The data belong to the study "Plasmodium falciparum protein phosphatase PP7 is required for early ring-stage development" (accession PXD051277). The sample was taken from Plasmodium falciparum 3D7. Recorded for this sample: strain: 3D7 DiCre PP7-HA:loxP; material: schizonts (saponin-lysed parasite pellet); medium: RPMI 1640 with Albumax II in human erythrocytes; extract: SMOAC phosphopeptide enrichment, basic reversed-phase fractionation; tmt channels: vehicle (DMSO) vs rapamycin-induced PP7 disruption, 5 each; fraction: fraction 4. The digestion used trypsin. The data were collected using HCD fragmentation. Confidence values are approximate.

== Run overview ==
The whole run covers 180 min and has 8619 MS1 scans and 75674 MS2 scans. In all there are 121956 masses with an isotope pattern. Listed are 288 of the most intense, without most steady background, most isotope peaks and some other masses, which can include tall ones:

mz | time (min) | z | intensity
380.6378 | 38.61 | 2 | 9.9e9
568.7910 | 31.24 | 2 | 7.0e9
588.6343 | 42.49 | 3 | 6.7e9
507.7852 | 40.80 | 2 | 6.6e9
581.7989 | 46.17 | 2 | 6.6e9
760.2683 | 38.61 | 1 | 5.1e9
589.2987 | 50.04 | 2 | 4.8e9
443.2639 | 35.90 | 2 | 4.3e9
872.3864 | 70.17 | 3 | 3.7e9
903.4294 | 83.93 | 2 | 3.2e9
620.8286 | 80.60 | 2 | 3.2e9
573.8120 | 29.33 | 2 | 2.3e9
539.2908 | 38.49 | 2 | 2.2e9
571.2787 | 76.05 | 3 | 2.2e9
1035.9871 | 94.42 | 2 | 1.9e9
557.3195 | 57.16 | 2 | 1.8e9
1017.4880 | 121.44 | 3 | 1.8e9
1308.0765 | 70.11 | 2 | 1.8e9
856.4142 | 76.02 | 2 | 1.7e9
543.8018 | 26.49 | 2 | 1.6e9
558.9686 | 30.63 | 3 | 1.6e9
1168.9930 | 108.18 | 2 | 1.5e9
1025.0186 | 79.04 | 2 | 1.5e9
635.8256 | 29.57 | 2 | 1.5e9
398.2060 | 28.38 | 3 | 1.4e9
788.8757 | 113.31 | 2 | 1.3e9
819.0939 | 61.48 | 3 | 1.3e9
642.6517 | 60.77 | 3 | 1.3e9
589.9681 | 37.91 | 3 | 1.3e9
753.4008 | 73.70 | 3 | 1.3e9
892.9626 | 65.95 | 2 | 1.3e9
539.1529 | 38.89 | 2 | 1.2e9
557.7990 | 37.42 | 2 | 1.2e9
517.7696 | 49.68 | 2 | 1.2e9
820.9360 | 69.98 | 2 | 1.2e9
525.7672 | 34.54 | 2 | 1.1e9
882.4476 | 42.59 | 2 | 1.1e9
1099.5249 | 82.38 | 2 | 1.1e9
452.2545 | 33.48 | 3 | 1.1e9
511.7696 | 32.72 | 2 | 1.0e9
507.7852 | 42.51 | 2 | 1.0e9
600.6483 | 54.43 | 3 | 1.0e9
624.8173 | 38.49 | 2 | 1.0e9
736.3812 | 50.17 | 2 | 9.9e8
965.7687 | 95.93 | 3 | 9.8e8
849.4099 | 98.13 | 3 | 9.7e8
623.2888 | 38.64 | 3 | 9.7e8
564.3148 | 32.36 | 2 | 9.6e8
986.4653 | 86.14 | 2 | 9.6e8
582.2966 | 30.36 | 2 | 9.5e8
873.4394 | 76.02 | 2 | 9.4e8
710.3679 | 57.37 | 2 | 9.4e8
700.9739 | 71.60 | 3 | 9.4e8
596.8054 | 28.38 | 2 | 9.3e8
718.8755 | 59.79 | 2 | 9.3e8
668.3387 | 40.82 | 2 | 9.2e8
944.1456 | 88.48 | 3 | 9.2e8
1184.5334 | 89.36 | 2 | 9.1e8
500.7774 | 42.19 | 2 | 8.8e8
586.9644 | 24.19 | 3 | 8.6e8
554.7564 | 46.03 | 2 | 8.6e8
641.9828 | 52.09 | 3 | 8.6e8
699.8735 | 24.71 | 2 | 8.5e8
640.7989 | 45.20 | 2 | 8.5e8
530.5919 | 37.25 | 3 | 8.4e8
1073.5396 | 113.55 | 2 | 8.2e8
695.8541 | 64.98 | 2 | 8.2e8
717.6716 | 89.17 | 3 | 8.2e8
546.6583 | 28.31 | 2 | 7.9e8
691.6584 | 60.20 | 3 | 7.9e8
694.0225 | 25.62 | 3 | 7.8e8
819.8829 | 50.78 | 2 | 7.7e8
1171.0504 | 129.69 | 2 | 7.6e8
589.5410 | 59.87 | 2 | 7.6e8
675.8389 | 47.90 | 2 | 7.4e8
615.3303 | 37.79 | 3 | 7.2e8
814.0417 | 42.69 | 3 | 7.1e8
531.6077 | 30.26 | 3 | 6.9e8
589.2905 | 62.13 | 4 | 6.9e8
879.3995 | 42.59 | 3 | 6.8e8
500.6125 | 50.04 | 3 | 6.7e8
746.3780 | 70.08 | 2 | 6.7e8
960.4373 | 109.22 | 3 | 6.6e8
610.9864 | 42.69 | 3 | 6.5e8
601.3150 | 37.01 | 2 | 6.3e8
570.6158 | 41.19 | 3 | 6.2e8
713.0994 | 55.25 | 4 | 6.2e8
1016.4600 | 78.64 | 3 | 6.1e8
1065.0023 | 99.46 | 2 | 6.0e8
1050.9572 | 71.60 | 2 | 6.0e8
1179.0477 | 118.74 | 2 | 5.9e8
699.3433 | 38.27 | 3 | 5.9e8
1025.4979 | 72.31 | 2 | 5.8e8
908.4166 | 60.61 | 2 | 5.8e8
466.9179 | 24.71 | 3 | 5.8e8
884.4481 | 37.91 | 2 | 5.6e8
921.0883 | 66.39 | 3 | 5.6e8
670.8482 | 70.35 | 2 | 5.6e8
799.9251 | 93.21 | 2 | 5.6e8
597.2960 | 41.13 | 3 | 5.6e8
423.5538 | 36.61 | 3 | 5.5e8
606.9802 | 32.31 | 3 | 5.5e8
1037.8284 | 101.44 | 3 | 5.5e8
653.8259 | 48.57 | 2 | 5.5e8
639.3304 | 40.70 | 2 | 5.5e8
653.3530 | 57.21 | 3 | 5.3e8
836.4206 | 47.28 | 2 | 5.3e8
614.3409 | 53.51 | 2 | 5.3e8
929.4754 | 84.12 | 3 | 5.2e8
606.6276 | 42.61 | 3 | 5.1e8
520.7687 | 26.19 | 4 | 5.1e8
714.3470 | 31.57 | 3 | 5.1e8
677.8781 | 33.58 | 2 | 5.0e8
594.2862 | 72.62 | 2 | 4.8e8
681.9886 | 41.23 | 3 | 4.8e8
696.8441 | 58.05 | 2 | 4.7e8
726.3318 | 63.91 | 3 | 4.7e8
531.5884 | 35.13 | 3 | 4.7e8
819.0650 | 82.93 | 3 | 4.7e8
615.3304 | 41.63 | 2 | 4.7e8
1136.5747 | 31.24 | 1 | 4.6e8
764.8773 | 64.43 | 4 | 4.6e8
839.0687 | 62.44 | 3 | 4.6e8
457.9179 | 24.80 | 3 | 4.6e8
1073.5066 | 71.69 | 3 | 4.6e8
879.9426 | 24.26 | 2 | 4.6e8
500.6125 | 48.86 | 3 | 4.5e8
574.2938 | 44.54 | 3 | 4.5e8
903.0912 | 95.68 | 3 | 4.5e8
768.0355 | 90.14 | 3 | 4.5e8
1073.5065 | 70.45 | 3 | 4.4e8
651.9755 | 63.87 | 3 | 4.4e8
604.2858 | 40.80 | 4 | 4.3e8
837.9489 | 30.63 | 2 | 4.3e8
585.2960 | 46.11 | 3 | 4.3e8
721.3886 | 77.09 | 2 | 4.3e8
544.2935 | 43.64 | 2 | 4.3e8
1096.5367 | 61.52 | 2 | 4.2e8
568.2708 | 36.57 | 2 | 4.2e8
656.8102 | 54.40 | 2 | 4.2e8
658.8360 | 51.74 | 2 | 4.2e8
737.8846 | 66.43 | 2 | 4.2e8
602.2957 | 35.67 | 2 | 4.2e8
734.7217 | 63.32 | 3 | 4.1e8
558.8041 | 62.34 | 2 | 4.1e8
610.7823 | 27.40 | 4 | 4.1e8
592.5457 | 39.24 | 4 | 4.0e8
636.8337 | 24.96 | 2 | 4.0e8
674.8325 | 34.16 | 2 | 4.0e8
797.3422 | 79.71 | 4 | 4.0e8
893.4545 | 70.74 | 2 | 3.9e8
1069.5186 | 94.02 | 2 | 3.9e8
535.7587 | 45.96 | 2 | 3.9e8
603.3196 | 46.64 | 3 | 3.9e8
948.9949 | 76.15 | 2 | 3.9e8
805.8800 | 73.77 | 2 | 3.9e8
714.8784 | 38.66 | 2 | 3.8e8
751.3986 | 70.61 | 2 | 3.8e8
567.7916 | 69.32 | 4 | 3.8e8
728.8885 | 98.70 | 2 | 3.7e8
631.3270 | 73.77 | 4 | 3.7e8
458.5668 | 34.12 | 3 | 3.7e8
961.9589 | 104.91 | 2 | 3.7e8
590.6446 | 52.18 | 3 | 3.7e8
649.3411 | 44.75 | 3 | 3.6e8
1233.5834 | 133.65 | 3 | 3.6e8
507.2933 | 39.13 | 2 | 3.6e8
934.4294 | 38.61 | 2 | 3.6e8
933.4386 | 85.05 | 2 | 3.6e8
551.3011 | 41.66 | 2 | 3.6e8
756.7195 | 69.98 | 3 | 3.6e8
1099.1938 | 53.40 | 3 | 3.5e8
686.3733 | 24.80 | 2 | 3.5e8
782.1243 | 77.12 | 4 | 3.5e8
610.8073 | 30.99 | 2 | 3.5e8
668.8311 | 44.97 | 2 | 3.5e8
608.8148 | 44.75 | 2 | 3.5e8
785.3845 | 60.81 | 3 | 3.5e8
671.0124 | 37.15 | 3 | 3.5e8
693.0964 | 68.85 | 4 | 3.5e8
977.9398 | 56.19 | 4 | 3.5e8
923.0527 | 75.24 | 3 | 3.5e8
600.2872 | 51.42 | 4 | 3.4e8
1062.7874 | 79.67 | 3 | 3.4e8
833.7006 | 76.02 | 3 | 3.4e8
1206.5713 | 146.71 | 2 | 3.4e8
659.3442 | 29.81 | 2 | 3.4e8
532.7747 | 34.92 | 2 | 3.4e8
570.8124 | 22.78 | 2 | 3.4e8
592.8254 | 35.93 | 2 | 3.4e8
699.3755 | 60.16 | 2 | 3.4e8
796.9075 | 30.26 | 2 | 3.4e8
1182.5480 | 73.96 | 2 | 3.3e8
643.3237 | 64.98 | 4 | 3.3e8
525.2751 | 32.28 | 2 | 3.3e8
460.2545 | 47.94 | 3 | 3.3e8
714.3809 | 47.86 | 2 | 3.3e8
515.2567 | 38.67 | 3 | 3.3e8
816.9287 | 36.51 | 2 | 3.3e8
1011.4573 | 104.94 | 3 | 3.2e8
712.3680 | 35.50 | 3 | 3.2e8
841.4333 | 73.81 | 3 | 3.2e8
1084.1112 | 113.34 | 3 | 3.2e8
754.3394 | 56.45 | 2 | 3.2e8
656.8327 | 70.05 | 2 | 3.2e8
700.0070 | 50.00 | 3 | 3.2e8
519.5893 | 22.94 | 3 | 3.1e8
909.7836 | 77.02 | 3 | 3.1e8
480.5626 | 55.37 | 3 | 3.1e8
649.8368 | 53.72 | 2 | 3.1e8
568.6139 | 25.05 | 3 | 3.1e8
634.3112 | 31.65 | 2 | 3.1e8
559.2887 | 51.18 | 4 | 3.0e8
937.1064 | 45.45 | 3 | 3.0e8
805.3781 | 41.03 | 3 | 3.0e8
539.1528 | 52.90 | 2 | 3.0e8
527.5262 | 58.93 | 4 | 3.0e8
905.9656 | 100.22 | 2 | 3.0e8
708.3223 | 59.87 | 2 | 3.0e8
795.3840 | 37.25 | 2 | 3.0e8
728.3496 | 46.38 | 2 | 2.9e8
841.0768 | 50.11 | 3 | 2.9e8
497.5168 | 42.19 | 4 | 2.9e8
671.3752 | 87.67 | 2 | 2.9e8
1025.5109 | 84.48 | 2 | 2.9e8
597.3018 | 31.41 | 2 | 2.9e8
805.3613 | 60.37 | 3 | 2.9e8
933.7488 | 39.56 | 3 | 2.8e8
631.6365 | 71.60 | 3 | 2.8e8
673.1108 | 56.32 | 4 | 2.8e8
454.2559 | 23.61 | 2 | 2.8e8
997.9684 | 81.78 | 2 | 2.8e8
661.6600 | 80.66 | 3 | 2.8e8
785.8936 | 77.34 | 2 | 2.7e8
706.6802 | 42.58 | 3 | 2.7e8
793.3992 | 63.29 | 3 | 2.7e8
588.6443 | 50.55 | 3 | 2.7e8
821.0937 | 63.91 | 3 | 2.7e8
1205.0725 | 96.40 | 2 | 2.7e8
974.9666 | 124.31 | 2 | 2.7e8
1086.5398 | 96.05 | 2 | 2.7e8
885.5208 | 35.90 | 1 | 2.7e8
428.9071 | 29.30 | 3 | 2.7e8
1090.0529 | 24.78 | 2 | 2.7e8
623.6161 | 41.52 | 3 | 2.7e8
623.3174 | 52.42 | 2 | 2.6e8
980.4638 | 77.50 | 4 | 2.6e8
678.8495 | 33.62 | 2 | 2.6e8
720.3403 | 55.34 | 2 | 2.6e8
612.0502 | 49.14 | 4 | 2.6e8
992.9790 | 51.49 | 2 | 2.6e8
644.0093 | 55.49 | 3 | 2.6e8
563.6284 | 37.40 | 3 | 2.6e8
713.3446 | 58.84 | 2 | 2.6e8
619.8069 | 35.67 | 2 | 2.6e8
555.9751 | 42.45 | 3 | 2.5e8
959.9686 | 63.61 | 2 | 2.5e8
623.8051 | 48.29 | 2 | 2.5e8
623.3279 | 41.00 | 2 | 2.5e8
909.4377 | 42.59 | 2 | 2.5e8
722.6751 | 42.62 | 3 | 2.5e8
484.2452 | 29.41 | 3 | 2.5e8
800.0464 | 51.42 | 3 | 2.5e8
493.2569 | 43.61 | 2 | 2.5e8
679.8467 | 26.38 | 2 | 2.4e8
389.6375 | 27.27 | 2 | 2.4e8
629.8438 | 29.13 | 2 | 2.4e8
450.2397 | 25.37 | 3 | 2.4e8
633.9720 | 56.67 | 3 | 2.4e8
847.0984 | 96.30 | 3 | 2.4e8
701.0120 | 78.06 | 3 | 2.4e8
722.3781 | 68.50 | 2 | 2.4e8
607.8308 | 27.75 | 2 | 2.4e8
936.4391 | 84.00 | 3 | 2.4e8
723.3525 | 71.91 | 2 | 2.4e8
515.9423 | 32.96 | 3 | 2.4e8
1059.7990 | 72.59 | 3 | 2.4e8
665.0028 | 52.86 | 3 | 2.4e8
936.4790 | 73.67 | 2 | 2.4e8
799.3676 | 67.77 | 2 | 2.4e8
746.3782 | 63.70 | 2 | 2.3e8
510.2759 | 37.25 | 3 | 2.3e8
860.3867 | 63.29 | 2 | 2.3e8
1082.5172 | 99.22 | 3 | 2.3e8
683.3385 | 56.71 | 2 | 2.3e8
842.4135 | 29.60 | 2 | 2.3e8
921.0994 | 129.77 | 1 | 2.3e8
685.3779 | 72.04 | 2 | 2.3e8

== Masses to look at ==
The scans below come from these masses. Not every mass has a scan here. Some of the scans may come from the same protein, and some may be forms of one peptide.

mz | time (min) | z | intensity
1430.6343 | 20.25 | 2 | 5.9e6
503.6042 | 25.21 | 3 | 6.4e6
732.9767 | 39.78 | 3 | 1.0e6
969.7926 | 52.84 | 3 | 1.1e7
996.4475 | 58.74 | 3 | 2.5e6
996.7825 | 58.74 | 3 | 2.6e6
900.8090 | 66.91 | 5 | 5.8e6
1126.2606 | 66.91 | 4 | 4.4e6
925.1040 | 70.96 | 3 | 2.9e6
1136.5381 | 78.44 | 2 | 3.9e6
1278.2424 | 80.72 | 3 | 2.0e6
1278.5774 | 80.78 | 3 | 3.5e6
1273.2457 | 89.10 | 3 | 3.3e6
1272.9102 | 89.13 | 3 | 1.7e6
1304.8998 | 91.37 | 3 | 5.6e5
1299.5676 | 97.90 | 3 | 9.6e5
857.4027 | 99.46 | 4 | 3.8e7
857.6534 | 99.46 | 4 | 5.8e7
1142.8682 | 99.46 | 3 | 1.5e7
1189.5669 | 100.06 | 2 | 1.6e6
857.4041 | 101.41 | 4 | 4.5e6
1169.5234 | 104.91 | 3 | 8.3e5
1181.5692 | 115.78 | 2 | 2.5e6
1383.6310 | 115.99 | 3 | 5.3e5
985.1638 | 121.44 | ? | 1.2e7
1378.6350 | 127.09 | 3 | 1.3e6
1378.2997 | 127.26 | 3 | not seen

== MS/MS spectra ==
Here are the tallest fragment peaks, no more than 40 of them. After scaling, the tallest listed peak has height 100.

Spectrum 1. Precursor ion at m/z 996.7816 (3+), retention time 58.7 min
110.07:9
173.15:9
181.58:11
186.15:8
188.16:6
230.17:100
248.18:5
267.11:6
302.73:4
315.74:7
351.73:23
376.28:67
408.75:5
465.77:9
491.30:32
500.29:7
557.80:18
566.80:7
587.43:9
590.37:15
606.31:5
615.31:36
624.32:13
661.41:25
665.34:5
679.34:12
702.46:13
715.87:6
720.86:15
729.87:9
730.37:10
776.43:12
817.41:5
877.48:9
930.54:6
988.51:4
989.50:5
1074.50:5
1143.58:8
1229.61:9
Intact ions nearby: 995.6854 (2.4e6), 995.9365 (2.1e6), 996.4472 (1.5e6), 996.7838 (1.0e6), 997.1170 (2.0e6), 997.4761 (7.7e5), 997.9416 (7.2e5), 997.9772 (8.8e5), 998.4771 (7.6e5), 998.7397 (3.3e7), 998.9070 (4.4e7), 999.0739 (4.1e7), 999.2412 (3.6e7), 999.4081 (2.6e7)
Annotation:
376.28 → y1
491.30 → y2
590.37 → y3
661.41 → y4
776.43 → y5
877.48 → y6
587.43 → b1
702.46 → b2
351.73 → b2²⁺
408.75 → b3²⁺
930.54 → b4
465.77 → b4²⁺
988.51 → y7-NH3
500.29 → b5-H3PO4²⁺
557.80 → b6-H3PO4²⁺
1229.61 → b7-H3PO4
615.31 → b7-H3PO4²⁺
679.34 → b8-H3PO4²⁺
729.87 → b9-H3PO4²⁺
230.17 → whole tag
730.37 → b9-H3PO4²⁺+i
Candidate peptides:
* (+229.16)-K(+229.16)DNNS(+79.97)DDQTVC(+57.02)S(+79.97)QTDAVDK(+229.16) picked at isotope +1	90%
* (+229.16)-K(+229.16)DNNS(+79.97)DDQT(+79.97)VC(+57.02)SQTDAVDK(+229.16) picked at isotope +1	5%

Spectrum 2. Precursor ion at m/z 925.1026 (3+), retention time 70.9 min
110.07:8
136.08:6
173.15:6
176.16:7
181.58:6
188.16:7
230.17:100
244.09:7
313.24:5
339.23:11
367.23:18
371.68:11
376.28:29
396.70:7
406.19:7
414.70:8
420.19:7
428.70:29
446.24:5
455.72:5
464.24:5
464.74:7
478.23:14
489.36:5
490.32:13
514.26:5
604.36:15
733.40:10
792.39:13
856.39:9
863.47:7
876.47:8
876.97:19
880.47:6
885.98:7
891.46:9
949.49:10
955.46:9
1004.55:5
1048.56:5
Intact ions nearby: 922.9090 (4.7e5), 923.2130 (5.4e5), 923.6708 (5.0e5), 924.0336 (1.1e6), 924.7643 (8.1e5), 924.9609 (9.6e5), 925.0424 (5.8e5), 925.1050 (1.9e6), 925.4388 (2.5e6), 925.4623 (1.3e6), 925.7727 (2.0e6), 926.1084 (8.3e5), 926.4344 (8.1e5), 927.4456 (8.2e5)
Annotation:
376.28 → y1
490.32 → y2
604.36 → y3
733.40 → y4
880.47 → y5
367.23 → b1
514.26 → b2
371.68 → b4²⁺
856.39 → b5
428.70 → b5²⁺
955.46 → b6
478.23 → b6²⁺
949.49 → y6-H3PO4
1048.56 → y7-H3PO4
792.39 → b5-CH4SO
420.19 → b5-NH3²⁺
891.46 → b6-CH4SO
1004.55 → b7-CH4SO
339.23 → a1
244.09 → internal NE
110.07 → imm H
230.17 → whole tag
Candidate peptides:
* (+229.16)-HM(+15.99)NNNVINETTNVS(+79.97)FENNK(+229.16)	95%

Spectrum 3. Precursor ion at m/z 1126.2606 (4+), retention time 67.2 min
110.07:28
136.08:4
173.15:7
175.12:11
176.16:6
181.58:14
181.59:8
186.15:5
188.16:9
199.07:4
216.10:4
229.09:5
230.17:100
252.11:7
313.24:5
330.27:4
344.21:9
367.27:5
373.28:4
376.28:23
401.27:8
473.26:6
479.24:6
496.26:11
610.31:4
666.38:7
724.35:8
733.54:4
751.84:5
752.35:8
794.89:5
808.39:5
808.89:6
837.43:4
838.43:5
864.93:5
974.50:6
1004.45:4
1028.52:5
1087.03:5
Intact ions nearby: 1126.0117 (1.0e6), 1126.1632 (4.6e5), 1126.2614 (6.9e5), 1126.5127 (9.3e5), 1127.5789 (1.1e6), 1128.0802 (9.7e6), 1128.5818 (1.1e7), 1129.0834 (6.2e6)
Annotation:
175.12 → y1
496.26 → y4
610.31 → y5
724.35 → y6
837.43 → y7
344.21 → b1
473.26 → b2
1004.45 → b7
751.84 → b11²⁺
808.39 → b12²⁺
864.93 → b13²⁺
479.24 → y4-NH3
110.07 → imm H
230.17 → whole tag
752.35 → b11²⁺+i
808.89 → b12²⁺+i
838.43 → y7+i
Candidate peptides:
* (+229.16)-NESNTNDRNNNIILNTDQTNS(+79.97)EHNNMENIINNPSHR picked at isotope +2	35%
* (+229.16)-NESNTNDRNNNIILNT(+79.97)DQTNSEHNNMENIINNPSHR picked at isotope +2	25%
* (+229.16)-NESNTNDRNNNIILNTDQT(+79.97)NSEHNNMENIINNPSHR picked at isotope +2	25%

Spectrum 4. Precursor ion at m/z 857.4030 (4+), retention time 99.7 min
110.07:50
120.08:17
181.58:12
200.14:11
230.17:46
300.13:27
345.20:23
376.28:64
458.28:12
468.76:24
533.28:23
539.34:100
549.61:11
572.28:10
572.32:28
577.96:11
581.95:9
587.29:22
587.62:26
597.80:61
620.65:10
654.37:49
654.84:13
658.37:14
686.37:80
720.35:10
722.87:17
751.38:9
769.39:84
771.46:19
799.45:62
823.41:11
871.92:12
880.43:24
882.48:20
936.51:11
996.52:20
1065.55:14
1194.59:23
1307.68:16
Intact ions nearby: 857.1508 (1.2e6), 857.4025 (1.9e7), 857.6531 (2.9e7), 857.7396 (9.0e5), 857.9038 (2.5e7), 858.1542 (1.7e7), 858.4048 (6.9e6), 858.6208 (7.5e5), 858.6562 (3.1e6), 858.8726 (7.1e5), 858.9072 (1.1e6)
Annotation:
376.28 → y1
539.34 → y2
654.37 → y3
769.39 → y4
882.48 → y5
996.52 → y6
345.20 → b1
458.28 → b2
572.32 → b3
686.37 → b4
799.45 → b5
936.51 → b6
468.76 → b6²⁺
1065.55 → b7
533.28 → b7²⁺
1194.59 → b8
597.80 → b8²⁺
1307.68 → b9
722.87 → b10²⁺
823.41 → b12²⁺
880.43 → b13²⁺
587.29 → b13³⁺
751.38 → y4-H2O
871.92 → b13-NH3²⁺
658.37 → a4
771.46 → a5
110.07 → imm H
120.08 → imm F
230.17 → whole tag
587.62 → b13³⁺+i
Candidate peptides:
* (+229.16)-DINNIHEEIHSNNVES(+79.97)FENLDDYK(+229.16)	98%

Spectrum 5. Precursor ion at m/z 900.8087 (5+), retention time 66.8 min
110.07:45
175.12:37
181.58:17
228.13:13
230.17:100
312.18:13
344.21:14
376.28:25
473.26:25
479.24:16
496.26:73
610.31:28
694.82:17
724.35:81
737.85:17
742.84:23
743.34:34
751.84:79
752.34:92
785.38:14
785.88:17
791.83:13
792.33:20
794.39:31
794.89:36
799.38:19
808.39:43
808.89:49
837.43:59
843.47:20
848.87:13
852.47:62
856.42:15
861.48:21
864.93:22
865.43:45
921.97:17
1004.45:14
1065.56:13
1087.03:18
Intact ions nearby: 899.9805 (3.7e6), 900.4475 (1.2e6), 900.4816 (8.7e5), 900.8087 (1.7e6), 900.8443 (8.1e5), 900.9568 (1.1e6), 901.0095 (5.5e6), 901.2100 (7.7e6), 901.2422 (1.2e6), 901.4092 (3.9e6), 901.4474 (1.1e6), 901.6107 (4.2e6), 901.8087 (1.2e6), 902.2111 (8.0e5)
Annotation:
175.12 → y1
312.18 → y2
496.26 → y4
610.31 → y5
724.35 → y6
837.43 → y7
344.21 → b1
473.26 → b2
1004.45 → b7
694.82 → b10²⁺
751.84 → b11²⁺
808.39 → b12²⁺
864.93 → b13²⁺
479.24 → y4-NH3
742.84 → b11-H2O²⁺
799.38 → b12-H2O²⁺
856.42 → b13-NH3²⁺
228.13 → internal NI
110.07 → imm H
230.17 → whole tag
743.34 → b11-H2O²⁺+i
752.34 → b11²⁺+i
808.89 → b12²⁺+i
865.43 → b13²⁺+i
Candidate peptides:
* (+229.16)-NESNTNDRNNNIILNTDQTNS(+79.97)EHNNMENIINNPSHR	40%
* (+229.16)-NESNTNDRNNNIILNT(+79.97)DQTNSEHNNMENIINNPSHR	25%
* (+229.16)-NESNTNDRNNNIILNTDQT(+79.97)NSEHNNMENIINNPSHR	20%

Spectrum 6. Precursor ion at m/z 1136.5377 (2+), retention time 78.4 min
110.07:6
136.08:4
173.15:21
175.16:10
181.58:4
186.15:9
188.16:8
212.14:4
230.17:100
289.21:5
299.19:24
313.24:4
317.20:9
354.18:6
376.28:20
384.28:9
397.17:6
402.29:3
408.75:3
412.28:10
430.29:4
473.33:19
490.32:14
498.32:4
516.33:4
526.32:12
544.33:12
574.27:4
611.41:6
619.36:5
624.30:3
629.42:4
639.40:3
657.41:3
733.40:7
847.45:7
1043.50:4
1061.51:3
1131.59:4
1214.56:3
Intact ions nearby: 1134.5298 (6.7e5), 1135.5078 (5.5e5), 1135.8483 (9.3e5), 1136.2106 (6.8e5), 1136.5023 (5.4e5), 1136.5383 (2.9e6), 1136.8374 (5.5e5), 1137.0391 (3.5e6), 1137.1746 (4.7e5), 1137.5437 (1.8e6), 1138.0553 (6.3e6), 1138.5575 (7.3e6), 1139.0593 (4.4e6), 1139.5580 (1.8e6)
Annotation:
376.28 → y1
490.32 → y2
619.36 → y3
733.40 → y4
847.45 → y5
1131.59 → y8
397.17 → b1
624.30 → b3
412.28 → b2-H3PO4
526.32 → b3-H3PO4
639.40 → b4-H3PO4
1043.50 → b7-H3PO4
1214.56 → b9-H3PO4
230.17 → whole tag
Candidate peptides:
* (+229.16)-S(+79.97)INIC(+57.02)EDGNINNENK(+229.16)	99%

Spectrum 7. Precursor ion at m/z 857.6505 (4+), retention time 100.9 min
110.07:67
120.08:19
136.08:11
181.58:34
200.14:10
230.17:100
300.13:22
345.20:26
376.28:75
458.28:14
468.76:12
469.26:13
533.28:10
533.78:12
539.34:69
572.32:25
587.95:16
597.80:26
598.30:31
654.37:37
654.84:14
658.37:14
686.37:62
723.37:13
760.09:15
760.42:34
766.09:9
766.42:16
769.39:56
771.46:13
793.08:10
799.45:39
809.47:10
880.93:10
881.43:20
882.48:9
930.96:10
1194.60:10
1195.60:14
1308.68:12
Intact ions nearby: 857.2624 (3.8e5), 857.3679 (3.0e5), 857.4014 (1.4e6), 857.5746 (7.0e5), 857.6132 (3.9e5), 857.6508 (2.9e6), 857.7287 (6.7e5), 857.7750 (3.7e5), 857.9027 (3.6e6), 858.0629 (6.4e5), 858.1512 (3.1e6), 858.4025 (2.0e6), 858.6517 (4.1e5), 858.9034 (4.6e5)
Annotation:
376.28 → y1
539.34 → y2
654.37 → y3
769.39 → y4
882.48 → y5
345.20 → b1
458.28 → b2
572.32 → b3
686.37 → b4
799.45 → b5
468.76 → b6²⁺
533.28 → b7²⁺
1194.60 → b8
597.80 → b8²⁺
658.37 → a4
771.46 → a5
110.07 → imm H
120.08 → imm F
136.08 → imm Y
230.17 → whole tag
469.26 → b6²⁺+i
533.78 → b7²⁺+i
598.30 → b8²⁺+i
1195.60 → b8+i
Candidate peptides:
* (+229.16)-DINNIHEEIHS(+79.97)NNVESFENLDDYK(+229.16) picked at isotope +1	30%
* (+229.16)-DINNIHEEIHS(+79.97)N(+0.98)NVESFENLDDYK(+229.16)	20%
* (+229.16)-DINNIHEEIHSNNVES(+79.97)FENLDDYK(+229.16) picked at isotope +1	20%
* (+229.16)-DINNIHEEIHS(+79.97)NN(+0.98)VESFENLDDYK(+229.16)	15%

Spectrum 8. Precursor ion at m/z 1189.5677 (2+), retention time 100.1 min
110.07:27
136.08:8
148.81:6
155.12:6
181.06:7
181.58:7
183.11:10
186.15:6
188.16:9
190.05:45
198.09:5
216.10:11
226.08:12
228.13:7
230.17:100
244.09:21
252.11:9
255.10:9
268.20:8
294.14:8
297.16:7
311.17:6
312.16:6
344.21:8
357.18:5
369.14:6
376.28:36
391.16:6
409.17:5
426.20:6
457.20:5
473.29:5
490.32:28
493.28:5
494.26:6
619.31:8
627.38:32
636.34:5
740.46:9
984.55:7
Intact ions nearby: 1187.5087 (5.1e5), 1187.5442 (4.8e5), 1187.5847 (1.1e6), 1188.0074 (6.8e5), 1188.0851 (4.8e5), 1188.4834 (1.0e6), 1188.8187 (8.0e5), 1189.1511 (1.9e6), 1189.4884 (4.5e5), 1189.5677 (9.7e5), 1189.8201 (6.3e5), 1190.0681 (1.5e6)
Annotation:
376.28 → y1
490.32 → y2
627.38 → y3
740.46 → y4
190.05 → b1
473.29 → y2-NH3
255.10 → b2-CH4SO
369.14 → b3-CH4SO
357.18 → internal ENI
457.20 → internal NVNE
110.07 → imm H
230.17 → whole tag
Candidate peptides:
* (+42.01)-M(+15.99)ENIS(+79.97)IENINVNEIHNK(+229.16)	90%

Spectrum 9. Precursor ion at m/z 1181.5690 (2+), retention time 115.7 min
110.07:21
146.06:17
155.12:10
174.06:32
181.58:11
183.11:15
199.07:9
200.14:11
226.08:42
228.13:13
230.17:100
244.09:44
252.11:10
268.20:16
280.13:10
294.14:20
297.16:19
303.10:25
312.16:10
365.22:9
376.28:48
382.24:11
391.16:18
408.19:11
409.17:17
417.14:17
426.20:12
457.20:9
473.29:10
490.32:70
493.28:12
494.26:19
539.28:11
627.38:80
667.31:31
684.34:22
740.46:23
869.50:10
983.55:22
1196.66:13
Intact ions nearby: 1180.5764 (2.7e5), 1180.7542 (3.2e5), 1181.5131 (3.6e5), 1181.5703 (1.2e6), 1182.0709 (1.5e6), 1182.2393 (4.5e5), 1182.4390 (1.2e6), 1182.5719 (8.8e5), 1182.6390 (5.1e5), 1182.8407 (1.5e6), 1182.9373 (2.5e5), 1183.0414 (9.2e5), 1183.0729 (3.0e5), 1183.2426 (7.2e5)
Against scan 8, this peptide measures about 16.00 Da lighter. The peaks in common include that scan's y1, y2, y3 and y4. Shifted by that mass: that scan's b1 to 174.06.
Annotation:
376.28 → y1
490.32 → y2
627.38 → y3
740.46 → y4
869.50 → y5
983.55 → y6
1196.66 → y8
174.06 → b1
303.10 → b2
417.14 → b3
473.29 → y2-NH3
146.06 → a1
200.14 → internal NI-CO
226.08 → internal EN-H2O
228.13 → internal NI
244.09 → internal EN
252.11 → internal HN
457.20 → internal NVNE
110.07 → imm H
230.17 → whole tag
Candidate peptides:
* (+42.01)-MENIS(+79.97)IENINVNEIHNK(+229.16)	99%

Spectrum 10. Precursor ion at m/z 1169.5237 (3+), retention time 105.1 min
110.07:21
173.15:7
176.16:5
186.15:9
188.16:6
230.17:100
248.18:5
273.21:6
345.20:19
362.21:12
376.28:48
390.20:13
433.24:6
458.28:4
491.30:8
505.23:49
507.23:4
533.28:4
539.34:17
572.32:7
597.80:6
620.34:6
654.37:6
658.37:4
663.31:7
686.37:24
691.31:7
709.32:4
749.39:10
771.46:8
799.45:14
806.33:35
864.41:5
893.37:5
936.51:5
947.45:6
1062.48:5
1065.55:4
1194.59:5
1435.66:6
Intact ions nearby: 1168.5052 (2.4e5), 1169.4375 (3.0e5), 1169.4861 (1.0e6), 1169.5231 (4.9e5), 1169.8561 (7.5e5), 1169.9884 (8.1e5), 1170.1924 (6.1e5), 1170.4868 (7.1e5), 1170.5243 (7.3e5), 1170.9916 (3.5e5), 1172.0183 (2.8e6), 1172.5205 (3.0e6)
Against scan 4, this peptide measures about 79.97 Da heavier. Recurring here: scan 4's b6, b7, b7²⁺, b8, b8²⁺, y1, y2 and y3.
Annotation:
376.28 → y1
539.34 → y2
654.37 → y3
345.20 → b1
458.28 → b2
572.32 → b3
686.37 → b4
799.45 → b5
936.51 → b6
1065.55 → b7
533.28 → b7²⁺
1194.59 → b8
597.80 → b8²⁺
658.37 → a4
771.46 → a5
110.07 → imm H
230.17 → whole tag
Candidate peptides:
* (+229.16)-DINNIHEEIHS(+79.97)NNVES(+79.97)FENLDDYK(+229.16)	90%

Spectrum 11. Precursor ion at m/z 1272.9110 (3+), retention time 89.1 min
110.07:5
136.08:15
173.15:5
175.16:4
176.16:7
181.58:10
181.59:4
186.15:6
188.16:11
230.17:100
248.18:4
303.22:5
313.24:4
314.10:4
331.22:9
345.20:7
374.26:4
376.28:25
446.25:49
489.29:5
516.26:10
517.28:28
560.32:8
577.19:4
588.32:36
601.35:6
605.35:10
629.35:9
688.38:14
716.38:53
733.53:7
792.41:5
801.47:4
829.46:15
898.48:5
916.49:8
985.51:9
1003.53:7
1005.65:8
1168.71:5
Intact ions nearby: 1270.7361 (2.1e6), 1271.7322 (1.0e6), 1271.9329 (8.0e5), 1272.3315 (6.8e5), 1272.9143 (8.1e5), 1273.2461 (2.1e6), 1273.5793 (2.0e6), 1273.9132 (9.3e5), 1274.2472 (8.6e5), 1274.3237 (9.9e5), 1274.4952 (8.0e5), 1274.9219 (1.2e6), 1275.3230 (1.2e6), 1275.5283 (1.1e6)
Annotation:
376.28 → y1
733.53 → y2
1005.65 → y5
1168.71 → y6
331.22 → b1
446.25 → b2
517.28 → b3
588.32 → b4
716.38 → b5
829.46 → b6
916.49 → b7
1003.53 → b8
898.48 → b7-H2O
985.51 → b8-H2O
303.22 → a1
489.29 → a3
560.32 → a4
688.38 → a5
801.47 → a6
136.08 → imm Y
230.17 → whole tag
Candidate peptides:
* (+229.16)-TDAAQISSVES(+79.97)TSEDMNYS(+79.97)NEYGSQK(+229.16)K(+229.16)	10%
* (+229.16)-TDAAQISSVES(+79.97)TS(+79.97)EDMNYSNEYGSQK(+229.16)K(+229.16)	10%
* (+229.16)-TDAAQISSVESTS(+79.97)EDMNYS(+79.97)NEYGSQK(+229.16)K(+229.16)	10%
* (+229.16)-TDAAQISSVES(+79.97)TSEDMNY(+79.97)SNEYGSQK(+229.16)K(+229.16)	10%

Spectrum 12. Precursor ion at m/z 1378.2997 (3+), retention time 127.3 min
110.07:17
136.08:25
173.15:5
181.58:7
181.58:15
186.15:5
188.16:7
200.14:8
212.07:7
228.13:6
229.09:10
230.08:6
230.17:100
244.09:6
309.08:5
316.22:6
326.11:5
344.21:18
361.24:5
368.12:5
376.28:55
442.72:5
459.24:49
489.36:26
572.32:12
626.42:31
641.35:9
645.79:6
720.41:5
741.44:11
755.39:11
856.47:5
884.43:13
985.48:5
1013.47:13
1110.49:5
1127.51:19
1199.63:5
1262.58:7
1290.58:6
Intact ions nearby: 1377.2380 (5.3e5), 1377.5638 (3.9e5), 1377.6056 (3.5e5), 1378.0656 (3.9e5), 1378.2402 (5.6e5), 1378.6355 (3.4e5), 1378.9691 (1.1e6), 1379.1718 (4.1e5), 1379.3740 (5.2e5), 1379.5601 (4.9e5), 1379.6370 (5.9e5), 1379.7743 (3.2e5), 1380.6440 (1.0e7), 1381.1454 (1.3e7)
Annotation:
376.28 → y1
489.36 → y2
626.42 → y3
741.44 → y4
856.47 → y5
344.21 → b1
459.24 → b2
572.32 → b3
641.35 → b4-H3PO4
755.39 → b5-H3PO4
884.43 → b6-H3PO4
1013.47 → b7-H3PO4
1127.51 → b8-H3PO4
1290.58 → b9-H3PO4
316.22 → a1
200.14 → internal NI-CO
228.13 → internal NI
229.09 → internal NN
230.08 → internal DN
244.09 → internal NE
368.12 → internal DDH
110.07 → imm H
136.08 → imm Y
230.17 → whole tag
Candidate peptides:
* (+229.16)-NDLS(+79.97)NEENYMNIYDNNNNIIIDNEVDDHLK(+229.16)	90%

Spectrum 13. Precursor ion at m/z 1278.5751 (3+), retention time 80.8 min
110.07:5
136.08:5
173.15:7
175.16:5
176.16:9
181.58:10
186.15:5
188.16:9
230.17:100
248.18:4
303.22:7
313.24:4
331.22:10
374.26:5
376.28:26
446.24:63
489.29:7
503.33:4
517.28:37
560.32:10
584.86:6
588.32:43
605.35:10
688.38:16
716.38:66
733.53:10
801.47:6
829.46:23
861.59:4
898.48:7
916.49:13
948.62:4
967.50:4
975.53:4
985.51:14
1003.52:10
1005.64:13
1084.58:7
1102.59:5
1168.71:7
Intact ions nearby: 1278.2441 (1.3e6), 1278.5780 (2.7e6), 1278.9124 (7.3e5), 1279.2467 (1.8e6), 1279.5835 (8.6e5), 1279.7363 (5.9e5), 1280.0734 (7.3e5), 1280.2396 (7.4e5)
Annotation:
376.28 → y1
733.53 → y2
861.59 → y3
948.62 → y4
1005.64 → y5
503.33 → y5²⁺
1168.71 → y6
584.86 → y6²⁺
331.22 → b1
446.24 → b2
517.28 → b3
588.32 → b4
716.38 → b5
829.46 → b6
916.49 → b7
1003.52 → b8
1102.59 → b9
898.48 → b7-H2O
985.51 → b8-H2O
1084.58 → b9-H2O
303.22 → a1
489.29 → a3
560.32 → a4
688.38 → a5
801.47 → a6
975.53 → a8
136.08 → imm Y
230.17 → whole tag
Candidate peptides:
* (+229.16)-TDAAQISSVES(+79.97)TSEDM(+15.99)NYS(+79.97)NEYGSQK(+229.16)K(+229.16) picked at isotope +1	20%
* (+229.16)-TDAAQISSVES(+79.97)TS(+79.97)EDM(+15.99)NYSNEYGSQK(+229.16)K(+229.16) picked at isotope +1	15%
* (+229.16)-TDAAQISSVESTS(+79.97)EDM(+15.99)NYS(+79.97)NEYGSQK(+229.16)K(+229.16) picked at isotope +1	10%
* (+229.16)-TDAAQISSVES(+79.97)TSEDM(+15.99)NY(+79.97)SNEYGSQK(+229.16)K(+229.16) picked at isotope +1	10%

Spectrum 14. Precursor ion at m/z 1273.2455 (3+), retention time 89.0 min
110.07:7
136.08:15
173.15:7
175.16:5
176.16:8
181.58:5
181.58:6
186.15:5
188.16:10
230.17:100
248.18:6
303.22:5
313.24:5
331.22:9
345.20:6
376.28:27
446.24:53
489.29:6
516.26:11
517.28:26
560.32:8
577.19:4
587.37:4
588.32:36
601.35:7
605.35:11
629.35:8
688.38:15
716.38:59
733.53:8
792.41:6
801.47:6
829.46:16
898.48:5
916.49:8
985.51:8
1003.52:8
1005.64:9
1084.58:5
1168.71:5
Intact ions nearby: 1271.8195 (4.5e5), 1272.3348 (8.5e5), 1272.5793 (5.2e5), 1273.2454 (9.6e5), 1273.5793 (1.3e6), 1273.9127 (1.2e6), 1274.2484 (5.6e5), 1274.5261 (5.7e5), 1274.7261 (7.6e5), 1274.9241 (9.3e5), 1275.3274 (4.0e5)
Annotation:
376.28 → y1
733.53 → y2
1005.64 → y5
1168.71 → y6
331.22 → b1
446.24 → b2
517.28 → b3
588.32 → b4
716.38 → b5
829.46 → b6
916.49 → b7
1003.52 → b8
898.48 → b7-H2O
985.51 → b8-H2O
1084.58 → b9-H2O
303.22 → a1
489.29 → a3
560.32 → a4
688.38 → a5
801.47 → a6
136.08 → imm Y
230.17 → whole tag
Candidate peptides:
* (+229.16)-TDAAQISSVES(+79.97)TSEDMNYS(+79.97)NEYGSQK(+229.16)K(+229.16) picked at isotope +1	15%
* (+229.16)-TDAAQISSVES(+79.97)TS(+79.97)EDMNYSNEYGSQK(+229.16)K(+229.16) picked at isotope +1	10%
* (+229.16)-TDAAQISSVES(+79.97)TSEDMNY(+79.97)SNEYGSQK(+229.16)K(+229.16) picked at isotope +1	10%
* (+229.16)-TDAAQISSVESTS(+79.97)EDMNYS(+79.97)NEYGSQK(+229.16)K(+229.16) picked at isotope +1	10%

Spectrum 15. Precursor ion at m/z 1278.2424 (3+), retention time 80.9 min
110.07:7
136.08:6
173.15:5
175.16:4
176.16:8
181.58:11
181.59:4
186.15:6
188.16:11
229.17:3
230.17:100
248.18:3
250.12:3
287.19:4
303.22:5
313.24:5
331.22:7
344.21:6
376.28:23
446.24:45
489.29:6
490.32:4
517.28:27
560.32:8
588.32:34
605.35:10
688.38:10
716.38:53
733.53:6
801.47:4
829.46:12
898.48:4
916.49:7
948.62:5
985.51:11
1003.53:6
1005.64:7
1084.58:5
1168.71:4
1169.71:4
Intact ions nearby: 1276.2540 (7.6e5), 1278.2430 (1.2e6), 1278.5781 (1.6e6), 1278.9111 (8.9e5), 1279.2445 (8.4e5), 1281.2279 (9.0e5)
Annotation:
376.28 → y1
733.53 → y2
948.62 → y4
1005.64 → y5
1168.71 → y6
331.22 → b1
446.24 → b2
517.28 → b3
588.32 → b4
716.38 → b5
829.46 → b6
916.49 → b7
1003.53 → b8
898.48 → b7-H2O
985.51 → b8-H2O
1084.58 → b9-H2O
303.22 → a1
489.29 → a3
560.32 → a4
688.38 → a5
801.47 → a6
136.08 → imm Y
230.17 → whole tag
1169.71 → y6+i
Candidate peptides:
* (+229.16)-TDAAQISSVES(+79.97)TSEDM(+15.99)NYS(+79.97)NEYGSQK(+229.16)K(+229.16)	15%
* (+229.16)-TDAAQISSVES(+79.97)TS(+79.97)EDM(+15.99)NYSNEYGSQK(+229.16)K(+229.16)	15%
* (+229.16)-TDAAQISSVESTS(+79.97)EDM(+15.99)NYS(+79.97)NEYGSQK(+229.16)K(+229.16)	10%
* (+229.16)-TDAAQISSVES(+79.97)TSEDM(+15.99)NY(+79.97)SNEYGSQK(+229.16)K(+229.16)	10%

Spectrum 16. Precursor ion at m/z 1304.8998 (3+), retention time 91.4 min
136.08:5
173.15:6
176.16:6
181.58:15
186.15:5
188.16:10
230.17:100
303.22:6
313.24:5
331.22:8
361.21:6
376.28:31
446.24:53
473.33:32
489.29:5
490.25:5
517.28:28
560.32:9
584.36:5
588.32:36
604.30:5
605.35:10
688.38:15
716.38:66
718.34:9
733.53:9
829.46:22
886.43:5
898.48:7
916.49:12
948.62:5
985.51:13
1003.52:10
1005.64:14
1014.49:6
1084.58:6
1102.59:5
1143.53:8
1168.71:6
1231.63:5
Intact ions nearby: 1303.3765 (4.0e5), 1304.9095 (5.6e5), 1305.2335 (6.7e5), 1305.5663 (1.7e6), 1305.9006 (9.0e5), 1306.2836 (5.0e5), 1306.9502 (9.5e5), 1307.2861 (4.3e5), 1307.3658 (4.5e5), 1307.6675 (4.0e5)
Annotation:
376.28 → y1
733.53 → y2
948.62 → y4
1005.64 → y5
1168.71 → y6
331.22 → b1
446.24 → b2
517.28 → b3
588.32 → b4
716.38 → b5
829.46 → b6
916.49 → b7
1003.52 → b8
1102.59 → b9
1231.63 → b10
898.48 → b7-H2O
985.51 → b8-H2O
1084.58 → b9-H2O
303.22 → a1
489.29 → a3
560.32 → a4
688.38 → a5
136.08 → imm Y
230.17 → whole tag
Candidate peptides:
* (+229.16)-TDAAQISSVES(+79.97)TS(+79.97)EDM(+15.99)NYS(+79.97)NEYGSQK(+229.16)K(+229.16)	15%
* (+229.16)-TDAAQISSVES(+79.97)T(+79.97)SEDM(+15.99)NYS(+79.97)NEYGSQK(+229.16)K(+229.16)	10%
* (+229.16)-TDAAQISSVES(+79.97)TSEDM(+15.99)NY(+79.97)S(+79.97)NEYGSQK(+229.16)K(+229.16)	10%
* (+229.16)-TDAAQISSVEST(+79.97)S(+79.97)EDM(+15.99)NYS(+79.97)NEYGSQK(+229.16)K(+229.16)	10%

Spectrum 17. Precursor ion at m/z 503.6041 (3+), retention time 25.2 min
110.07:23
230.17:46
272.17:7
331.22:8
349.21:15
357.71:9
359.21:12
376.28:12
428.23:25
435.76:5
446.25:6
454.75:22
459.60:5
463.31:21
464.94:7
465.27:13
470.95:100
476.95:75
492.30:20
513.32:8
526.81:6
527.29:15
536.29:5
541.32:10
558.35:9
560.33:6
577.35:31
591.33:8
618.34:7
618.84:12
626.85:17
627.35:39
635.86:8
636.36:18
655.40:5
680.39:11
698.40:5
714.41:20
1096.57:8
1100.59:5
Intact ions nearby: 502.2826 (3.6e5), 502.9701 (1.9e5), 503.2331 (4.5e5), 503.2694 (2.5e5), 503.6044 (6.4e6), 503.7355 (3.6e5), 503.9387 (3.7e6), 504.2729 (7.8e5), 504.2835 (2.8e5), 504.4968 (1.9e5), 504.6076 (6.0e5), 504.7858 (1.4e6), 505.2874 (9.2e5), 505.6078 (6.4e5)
Annotation:
376.28 → y1
463.31 → y2
577.35 → y3
714.41 → y4
357.71 → y4²⁺
435.76 → y5²⁺
492.30 → y6²⁺
359.21 → b1
560.33 → y3-NH3
526.81 → y7-H3PO4²⁺
428.23 → b2-H3PO4
541.32 → b3-H3PO4
349.21 → b4-H3PO4²⁺
331.22 → a1
470.95 → prec-H3PO4³⁺
110.07 → imm H
230.17 → whole tag
Candidate peptides:
* (+229.16)-ES(+79.97)IRHNSK(+229.16)	99%

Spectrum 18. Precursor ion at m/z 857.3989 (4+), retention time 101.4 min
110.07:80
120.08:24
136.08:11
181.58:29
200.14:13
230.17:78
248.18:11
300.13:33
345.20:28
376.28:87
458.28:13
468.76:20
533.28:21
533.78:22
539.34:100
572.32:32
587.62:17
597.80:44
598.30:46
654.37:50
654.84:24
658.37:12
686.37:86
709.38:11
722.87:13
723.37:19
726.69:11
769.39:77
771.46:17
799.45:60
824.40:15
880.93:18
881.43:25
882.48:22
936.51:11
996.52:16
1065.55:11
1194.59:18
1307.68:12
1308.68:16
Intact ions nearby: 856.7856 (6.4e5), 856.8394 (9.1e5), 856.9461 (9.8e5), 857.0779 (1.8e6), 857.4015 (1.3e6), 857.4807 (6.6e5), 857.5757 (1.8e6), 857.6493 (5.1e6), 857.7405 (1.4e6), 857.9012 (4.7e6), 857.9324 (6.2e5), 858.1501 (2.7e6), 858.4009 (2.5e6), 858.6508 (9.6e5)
Same precursor as scan 4, but 2 min later. The peaks in common include scan 4's b9, b10²⁺, y1, y2, y3, y4, y5 and y6.
Annotation:
376.28 → y1
539.34 → y2
654.37 → y3
769.39 → y4
882.48 → y5
996.52 → y6
345.20 → b1
458.28 → b2
572.32 → b3
686.37 → b4
799.45 → b5
936.51 → b6
468.76 → b6²⁺
1065.55 → b7
533.28 → b7²⁺
1194.59 → b8
597.80 → b8²⁺
1307.68 → b9
722.87 → b10²⁺
658.37 → a4
771.46 → a5
110.07 → imm H
120.08 → imm F
136.08 → imm Y
230.17 → whole tag
533.78 → b7²⁺+i
598.30 → b8²⁺+i
723.37 → b10²⁺+i
1308.68 → b9+i
Candidate peptides:
* (+229.16)-DINNIHEEIHSNNVES(+79.97)FENLDDYK(+229.16)	50%
* (+229.16)-DINNIHEEIHS(+79.97)NNVESFENLDDYK(+229.16)	50%

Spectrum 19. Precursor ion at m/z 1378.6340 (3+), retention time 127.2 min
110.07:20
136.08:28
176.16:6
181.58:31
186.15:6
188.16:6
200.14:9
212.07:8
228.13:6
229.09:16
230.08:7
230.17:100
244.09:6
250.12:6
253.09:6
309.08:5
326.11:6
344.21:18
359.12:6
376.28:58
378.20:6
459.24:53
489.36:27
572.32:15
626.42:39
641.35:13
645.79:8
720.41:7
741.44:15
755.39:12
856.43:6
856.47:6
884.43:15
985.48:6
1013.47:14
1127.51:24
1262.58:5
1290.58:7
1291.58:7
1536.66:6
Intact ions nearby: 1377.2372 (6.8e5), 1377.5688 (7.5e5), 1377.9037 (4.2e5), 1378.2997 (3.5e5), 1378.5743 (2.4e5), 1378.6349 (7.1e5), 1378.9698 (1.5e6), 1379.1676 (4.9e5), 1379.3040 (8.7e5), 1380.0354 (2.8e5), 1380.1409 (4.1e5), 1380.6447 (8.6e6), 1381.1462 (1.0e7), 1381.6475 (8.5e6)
Annotation:
376.28 → y1
489.36 → y2
626.42 → y3
741.44 → y4
856.47 → y5
344.21 → b1
459.24 → b2
572.32 → b3
641.35 → b4-H3PO4
755.39 → b5-H3PO4
884.43 → b6-H3PO4
1013.47 → b7-H3PO4
1127.51 → b8-H3PO4
1290.58 → b9-H3PO4
200.14 → internal NI-CO
228.13 → internal NI
229.09 → internal NN
230.08 → internal DN
244.09 → internal NE
253.09 → internal DH
359.12 → internal DNE
110.07 → imm H
136.08 → imm Y
230.17 → whole tag
1291.58 → b9-H3PO4+i
Candidate peptides:
* (+229.16)-NDLS(+79.97)NEENYMNIYDNNNNIIIDNEVDDHLK(+229.16) picked at isotope +1	90%

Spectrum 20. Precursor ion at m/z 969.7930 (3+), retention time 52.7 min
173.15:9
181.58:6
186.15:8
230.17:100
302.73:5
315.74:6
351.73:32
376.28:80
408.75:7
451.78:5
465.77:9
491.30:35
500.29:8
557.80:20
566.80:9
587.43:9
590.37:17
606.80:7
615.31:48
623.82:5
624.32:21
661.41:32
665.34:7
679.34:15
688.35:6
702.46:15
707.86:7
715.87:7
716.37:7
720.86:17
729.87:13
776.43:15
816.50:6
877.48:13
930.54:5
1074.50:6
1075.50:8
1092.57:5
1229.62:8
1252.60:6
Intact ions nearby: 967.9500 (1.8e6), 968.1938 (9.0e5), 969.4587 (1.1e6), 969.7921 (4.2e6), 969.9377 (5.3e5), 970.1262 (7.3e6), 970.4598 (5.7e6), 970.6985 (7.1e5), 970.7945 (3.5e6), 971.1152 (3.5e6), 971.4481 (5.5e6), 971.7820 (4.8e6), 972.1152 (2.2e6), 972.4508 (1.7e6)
Annotation:
376.28 → y1
491.30 → y2
590.37 → y3
661.41 → y4
776.43 → y5
877.48 → y6
1092.57 → y8
1252.60 → y9
587.43 → b1
702.46 → b2
351.73 → b2²⁺
816.50 → b3
408.75 → b3²⁺
930.54 → b4
465.77 → b4²⁺
500.29 → b5-H3PO4²⁺
557.80 → b6-H3PO4²⁺
1229.62 → b7-H3PO4
615.31 → b7-H3PO4²⁺
679.34 → b8-H3PO4²⁺
729.87 → b9-H3PO4²⁺
230.17 → whole tag
Candidate peptides:
* (+229.16)-K(+229.16)DNNS(+79.97)DDQTVC(+57.02)SQTDAVDK(+229.16)	95%

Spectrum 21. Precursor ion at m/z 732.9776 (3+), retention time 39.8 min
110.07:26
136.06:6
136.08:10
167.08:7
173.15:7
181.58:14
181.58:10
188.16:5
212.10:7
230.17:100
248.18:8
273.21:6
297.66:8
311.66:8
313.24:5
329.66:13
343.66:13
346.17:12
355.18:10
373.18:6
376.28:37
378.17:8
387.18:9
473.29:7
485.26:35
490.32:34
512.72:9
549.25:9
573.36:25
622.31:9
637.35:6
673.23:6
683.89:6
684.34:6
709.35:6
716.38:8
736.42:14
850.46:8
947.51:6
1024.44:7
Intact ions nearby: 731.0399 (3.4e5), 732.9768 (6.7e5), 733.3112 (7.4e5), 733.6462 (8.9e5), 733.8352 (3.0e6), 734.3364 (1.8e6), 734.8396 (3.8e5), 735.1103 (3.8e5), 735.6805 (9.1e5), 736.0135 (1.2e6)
Annotation:
376.28 → y1
490.32 → y2
637.35 → y3
549.25 → b3
343.66 → b4²⁺
387.18 → b5²⁺
473.29 → y2-NH3
573.36 → y3-CH4SO
736.42 → y4-CH4SO
850.46 → y5-CH4SO
947.51 → y6-CH4SO
485.26 → b3-CH4SO
622.31 → b4-CH4SO
709.35 → b5-CH4SO
378.17 → b5-H2O²⁺
110.07 → imm H
136.08 → imm Y
230.17 → whole tag
Candidate peptides:
* (+229.16)-M(+15.99)GDHSMDS(+79.97)PNYM(+15.99)NK(+229.16)	55%
* (+229.16)-M(+15.99)GDHS(+79.97)MDSPNYM(+15.99)NK(+229.16)	20%
* (+229.16)-M(+15.99)GDHSMDSPNY(+79.97)M(+15.99)NK(+229.16)	10%

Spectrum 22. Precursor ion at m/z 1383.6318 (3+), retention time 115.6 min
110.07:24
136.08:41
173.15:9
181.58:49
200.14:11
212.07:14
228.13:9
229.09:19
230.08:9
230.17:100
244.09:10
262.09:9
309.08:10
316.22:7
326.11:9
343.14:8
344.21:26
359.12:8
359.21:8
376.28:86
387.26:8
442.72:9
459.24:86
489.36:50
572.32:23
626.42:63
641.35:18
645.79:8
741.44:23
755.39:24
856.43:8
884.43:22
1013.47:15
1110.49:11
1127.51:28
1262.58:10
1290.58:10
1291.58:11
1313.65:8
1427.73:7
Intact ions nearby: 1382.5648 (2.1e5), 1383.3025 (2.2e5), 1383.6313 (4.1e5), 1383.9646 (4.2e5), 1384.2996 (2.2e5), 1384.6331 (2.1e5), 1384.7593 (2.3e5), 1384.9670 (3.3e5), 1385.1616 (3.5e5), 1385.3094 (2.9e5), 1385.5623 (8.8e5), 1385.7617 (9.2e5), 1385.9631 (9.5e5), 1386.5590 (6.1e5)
Compared with scan 12, this peptide measures about 16.00 Da heavier. Shared peaks include scan 12's b1, b2, b3, y1, y2, y3 and y4.
Annotation:
376.28 → y1
489.36 → y2
626.42 → y3
741.44 → y4
1313.65 → y9
344.21 → b1
459.24 → b2
572.32 → b3
641.35 → b4-H3PO4
755.39 → b5-H3PO4
884.43 → b6-H3PO4
1013.47 → b7-H3PO4
1127.51 → b8-H3PO4
1290.58 → b9-H3PO4
316.22 → a1
200.14 → internal NI-CO
228.13 → internal NI
229.09 → internal NN
230.08 → internal DN
244.09 → internal NE
262.09 → internal M(+15.99)N
343.14 → internal NNN
359.12 → internal DNE
110.07 → imm H
136.08 → imm Y
230.17 → whole tag
1291.58 → b9-H3PO4+i
Candidate peptides:
* (+229.16)-NDLS(+79.97)NEENYM(+15.99)NIYDNNNNIIIDNEVDDHLK(+229.16)	90%

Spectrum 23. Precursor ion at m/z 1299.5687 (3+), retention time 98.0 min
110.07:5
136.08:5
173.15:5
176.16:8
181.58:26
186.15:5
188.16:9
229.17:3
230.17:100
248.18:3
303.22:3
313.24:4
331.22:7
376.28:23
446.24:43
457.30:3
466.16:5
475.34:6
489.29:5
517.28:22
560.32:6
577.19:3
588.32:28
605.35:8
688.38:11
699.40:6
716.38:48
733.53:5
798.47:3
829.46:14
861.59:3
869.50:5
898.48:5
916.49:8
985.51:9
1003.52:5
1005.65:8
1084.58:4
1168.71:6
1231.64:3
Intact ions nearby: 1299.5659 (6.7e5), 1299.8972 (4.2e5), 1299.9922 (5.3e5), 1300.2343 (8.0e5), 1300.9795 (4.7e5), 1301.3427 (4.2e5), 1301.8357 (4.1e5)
Annotation:
376.28 → y1
733.53 → y2
861.59 → y3
1005.65 → y5
1168.71 → y6
331.22 → b1
446.24 → b2
517.28 → b3
588.32 → b4
716.38 → b5
829.46 → b6
916.49 → b7
1003.52 → b8
1231.64 → b10
898.48 → b7-H2O
985.51 → b8-H2O
1084.58 → b9-H2O
303.22 → a1
489.29 → a3
560.32 → a4
688.38 → a5
136.08 → imm Y
230.17 → whole tag
Candidate peptides:
* (+229.16)-TDAAQISSVES(+79.97)TS(+79.97)EDMNYS(+79.97)NEYGSQK(+229.16)K(+229.16)	15%
* (+229.16)-TDAAQISSVES(+79.97)TSEDMNY(+79.97)S(+79.97)NEYGSQK(+229.16)K(+229.16)	10%
* (+229.16)-TDAAQISSVES(+79.97)TS(+79.97)EDMNY(+79.97)SNEYGSQK(+229.16)K(+229.16)	10%
* (+229.16)-TDAAQISSVES(+79.97)T(+79.97)S(+79.97)EDMNYSNEYGSQK(+229.16)K(+229.16)	10%

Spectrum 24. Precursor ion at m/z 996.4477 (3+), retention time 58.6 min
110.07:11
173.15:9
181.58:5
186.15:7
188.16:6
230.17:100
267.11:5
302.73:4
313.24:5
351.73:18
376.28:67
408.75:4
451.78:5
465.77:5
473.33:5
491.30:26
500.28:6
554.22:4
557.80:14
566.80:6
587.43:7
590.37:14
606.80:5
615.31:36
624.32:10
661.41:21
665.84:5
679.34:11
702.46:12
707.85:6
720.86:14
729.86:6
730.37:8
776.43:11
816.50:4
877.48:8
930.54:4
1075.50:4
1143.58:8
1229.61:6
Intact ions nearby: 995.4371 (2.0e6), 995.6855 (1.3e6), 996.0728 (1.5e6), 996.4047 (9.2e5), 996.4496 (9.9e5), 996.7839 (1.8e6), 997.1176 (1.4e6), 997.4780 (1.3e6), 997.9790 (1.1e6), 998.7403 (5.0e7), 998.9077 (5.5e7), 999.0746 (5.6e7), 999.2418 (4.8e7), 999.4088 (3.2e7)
Relative to scan 20, the neutral mass is about 79.96 Da heavier. The peaks in common include that scan's b4, b4²⁺, y1, y2, y3, y4, y5 and y6.
Annotation:
376.28 → y1
491.30 → y2
590.37 → y3
661.41 → y4
776.43 → y5
877.48 → y6
587.43 → b1
702.46 → b2
351.73 → b2²⁺
816.50 → b3
408.75 → b3²⁺
930.54 → b4
465.77 → b4²⁺
500.28 → b5-H3PO4²⁺
557.80 → b6-H3PO4²⁺
1229.61 → b7-H3PO4
615.31 → b7-H3PO4²⁺
679.34 → b8-H3PO4²⁺
729.86 → b9-H3PO4²⁺
230.17 → whole tag
730.37 → b9-H3PO4²⁺+i
Candidate peptides:
* (+229.16)-K(+229.16)DNNS(+79.97)DDQTVC(+57.02)S(+79.97)QTDAVDK(+229.16)	95%

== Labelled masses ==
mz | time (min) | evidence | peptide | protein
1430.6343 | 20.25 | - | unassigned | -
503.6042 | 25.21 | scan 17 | (+229.16)-ES(+79.97)IRHNSK(+229.16) | SANT domain-containing protein (Q8I5G5)
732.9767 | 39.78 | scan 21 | (+229.16)-M(+15.99)GDHSMDS(+79.97)PNYM(+15.99)NK(+229.16) (site uncertain) | TFIIS N-terminal domain-containing protein (Q8I391)
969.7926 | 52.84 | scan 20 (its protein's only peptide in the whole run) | (+229.16)-K(+229.16)DNNS(+79.97)DDQTVC(+57.02)SQTDAVDK(+229.16) | DEK-C domain-containing protein (Q8ILR8) (rests on one peptide)
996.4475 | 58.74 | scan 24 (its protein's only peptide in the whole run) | (+229.16)-K(+229.16)DNNS(+79.97)DDQTVC(+57.02)S(+79.97)QTDAVDK(+229.16) | DEK-C domain-containing protein (Q8ILR8) (rests on one peptide)
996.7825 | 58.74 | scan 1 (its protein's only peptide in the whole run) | (+229.16)-K(+229.16)DNNS(+79.97)DDQTVC(+57.02)S(+79.97)QTDAVDK(+229.16) picked at isotope +1 (site uncertain) | DEK-C domain-containing protein (Q8ILR8) (rests on one peptide)
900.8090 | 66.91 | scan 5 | (+229.16)-NESNTNDRNNNIILNTDQTNS(+79.97)EHNNMENIINNPSHR (site uncertain) | SANT domain-containing protein (Q8I5G5)
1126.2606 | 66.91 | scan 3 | (+229.16)-NESNTNDRNNNIILNTDQTNS(+79.97)EHNNMENIINNPSHR picked at isotope +2 (site uncertain) | SANT domain-containing protein (Q8I5G5)
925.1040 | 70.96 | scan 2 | (+229.16)-HM(+15.99)NNNVINETTNVS(+79.97)FENNK(+229.16) | SANT domain-containing protein (Q8I5G5)
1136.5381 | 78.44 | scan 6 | (+229.16)-S(+79.97)INIC(+57.02)EDGNINNENK(+229.16) | TFIIS N-terminal domain-containing protein (Q8I391)
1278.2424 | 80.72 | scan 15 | (+229.16)-TDAAQISSVES(+79.97)TSEDM(+15.99)NYS(+79.97)NEYGSQK(+229.16)K(+229.16) (only a guess) | SANT domain-containing protein (Q8I5G5), if the peptide is right
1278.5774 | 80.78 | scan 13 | (+229.16)-TDAAQISSVES(+79.97)TSEDM(+15.99)NYS(+79.97)NEYGSQK(+229.16)K(+229.16) picked at isotope +1 (only a guess) | SANT domain-containing protein (Q8I5G5), if the peptide is right
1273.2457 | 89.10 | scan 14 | (+229.16)-TDAAQISSVES(+79.97)TSEDMNYS(+79.97)NEYGSQK(+229.16)K(+229.16) picked at isotope +1 (only a guess) | SANT domain-containing protein (Q8I5G5), if the peptide is right
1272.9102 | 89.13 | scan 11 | (+229.16)-TDAAQISSVES(+79.97)TSEDMNYS(+79.97)NEYGSQK(+229.16)K(+229.16) (only a guess) | SANT domain-containing protein (Q8I5G5), if the peptide is right
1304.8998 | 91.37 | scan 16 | (+229.16)-TDAAQISSVES(+79.97)TS(+79.97)EDM(+15.99)NYS(+79.97)NEYGSQK(+229.16)K(+229.16) (only a guess) | SANT domain-containing protein (Q8I5G5), if the peptide is right
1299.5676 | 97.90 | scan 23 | (+229.16)-TDAAQISSVES(+79.97)TS(+79.97)EDMNYS(+79.97)NEYGSQK(+229.16)K(+229.16) (only a guess) | SANT domain-containing protein (Q8I5G5), if the peptide is right
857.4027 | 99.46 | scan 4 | (+229.16)-DINNIHEEIHSNNVES(+79.97)FENLDDYK(+229.16) | SANT domain-containing protein (Q8I5G5)
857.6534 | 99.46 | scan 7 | (+229.16)-DINNIHEEIHS(+79.97)NNVESFENLDDYK(+229.16) picked at isotope +1 (modification uncertain) | SANT domain-containing protein (Q8I5G5)
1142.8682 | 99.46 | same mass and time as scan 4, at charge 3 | (+229.16)-DINNIHEEIHSNNVES(+79.97)FENLDDYK(+229.16) | SANT domain-containing protein (Q8I5G5)
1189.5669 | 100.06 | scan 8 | (+42.01)-M(+15.99)ENIS(+79.97)IENINVNEIHNK(+229.16) | TFIIS N-terminal domain-containing protein (Q8I391)
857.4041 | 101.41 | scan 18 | (+229.16)-DINNIHEEIHSNNVES(+79.97)FENLDDYK(+229.16) (site uncertain) | SANT domain-containing protein (Q8I5G5)
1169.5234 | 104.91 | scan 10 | (+229.16)-DINNIHEEIHS(+79.97)NNVES(+79.97)FENLDDYK(+229.16) | SANT domain-containing protein (Q8I5G5)
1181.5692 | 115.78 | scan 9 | (+42.01)-MENIS(+79.97)IENINVNEIHNK(+229.16) | TFIIS N-terminal domain-containing protein (Q8I391)
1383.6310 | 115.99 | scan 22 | (+229.16)-NDLS(+79.97)NEENYM(+15.99)NIYDNNNNIIIDNEVDDHLK(+229.16) | SANT domain-containing protein (Q8I5G5)
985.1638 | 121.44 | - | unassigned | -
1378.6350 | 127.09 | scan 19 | (+229.16)-NDLS(+79.97)NEENYMNIYDNNNNIIIDNEVDDHLK(+229.16) picked at isotope +1 | SANT domain-containing protein (Q8I5G5)
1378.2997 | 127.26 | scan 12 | (+229.16)-NDLS(+79.97)NEENYMNIYDNNNNIIIDNEVDDHLK(+229.16) | SANT domain-containing protein (Q8I5G5)

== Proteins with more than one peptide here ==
- Scans 2, 3, 4, 5, 7, 10, 12, 17, 18, 19 and 22: 5 peptides of SANT domain-containing protein (PF3D7_1225200, Q8I5G5). These scans cover residues 28-57, 118-141, 213-231, 476-511 and 783-790 of its 1187 residues. Scans 11, 13, 14, 15, 16 and 23 may belong here too.
- Scans 6, 8, 9 and 21: 3 peptides of TFIIS N-terminal domain-containing protein (PF3D7_0905800, Q8I391). These scans cover residues 1-17, 157-171 and 672-685 of its 1197 residues.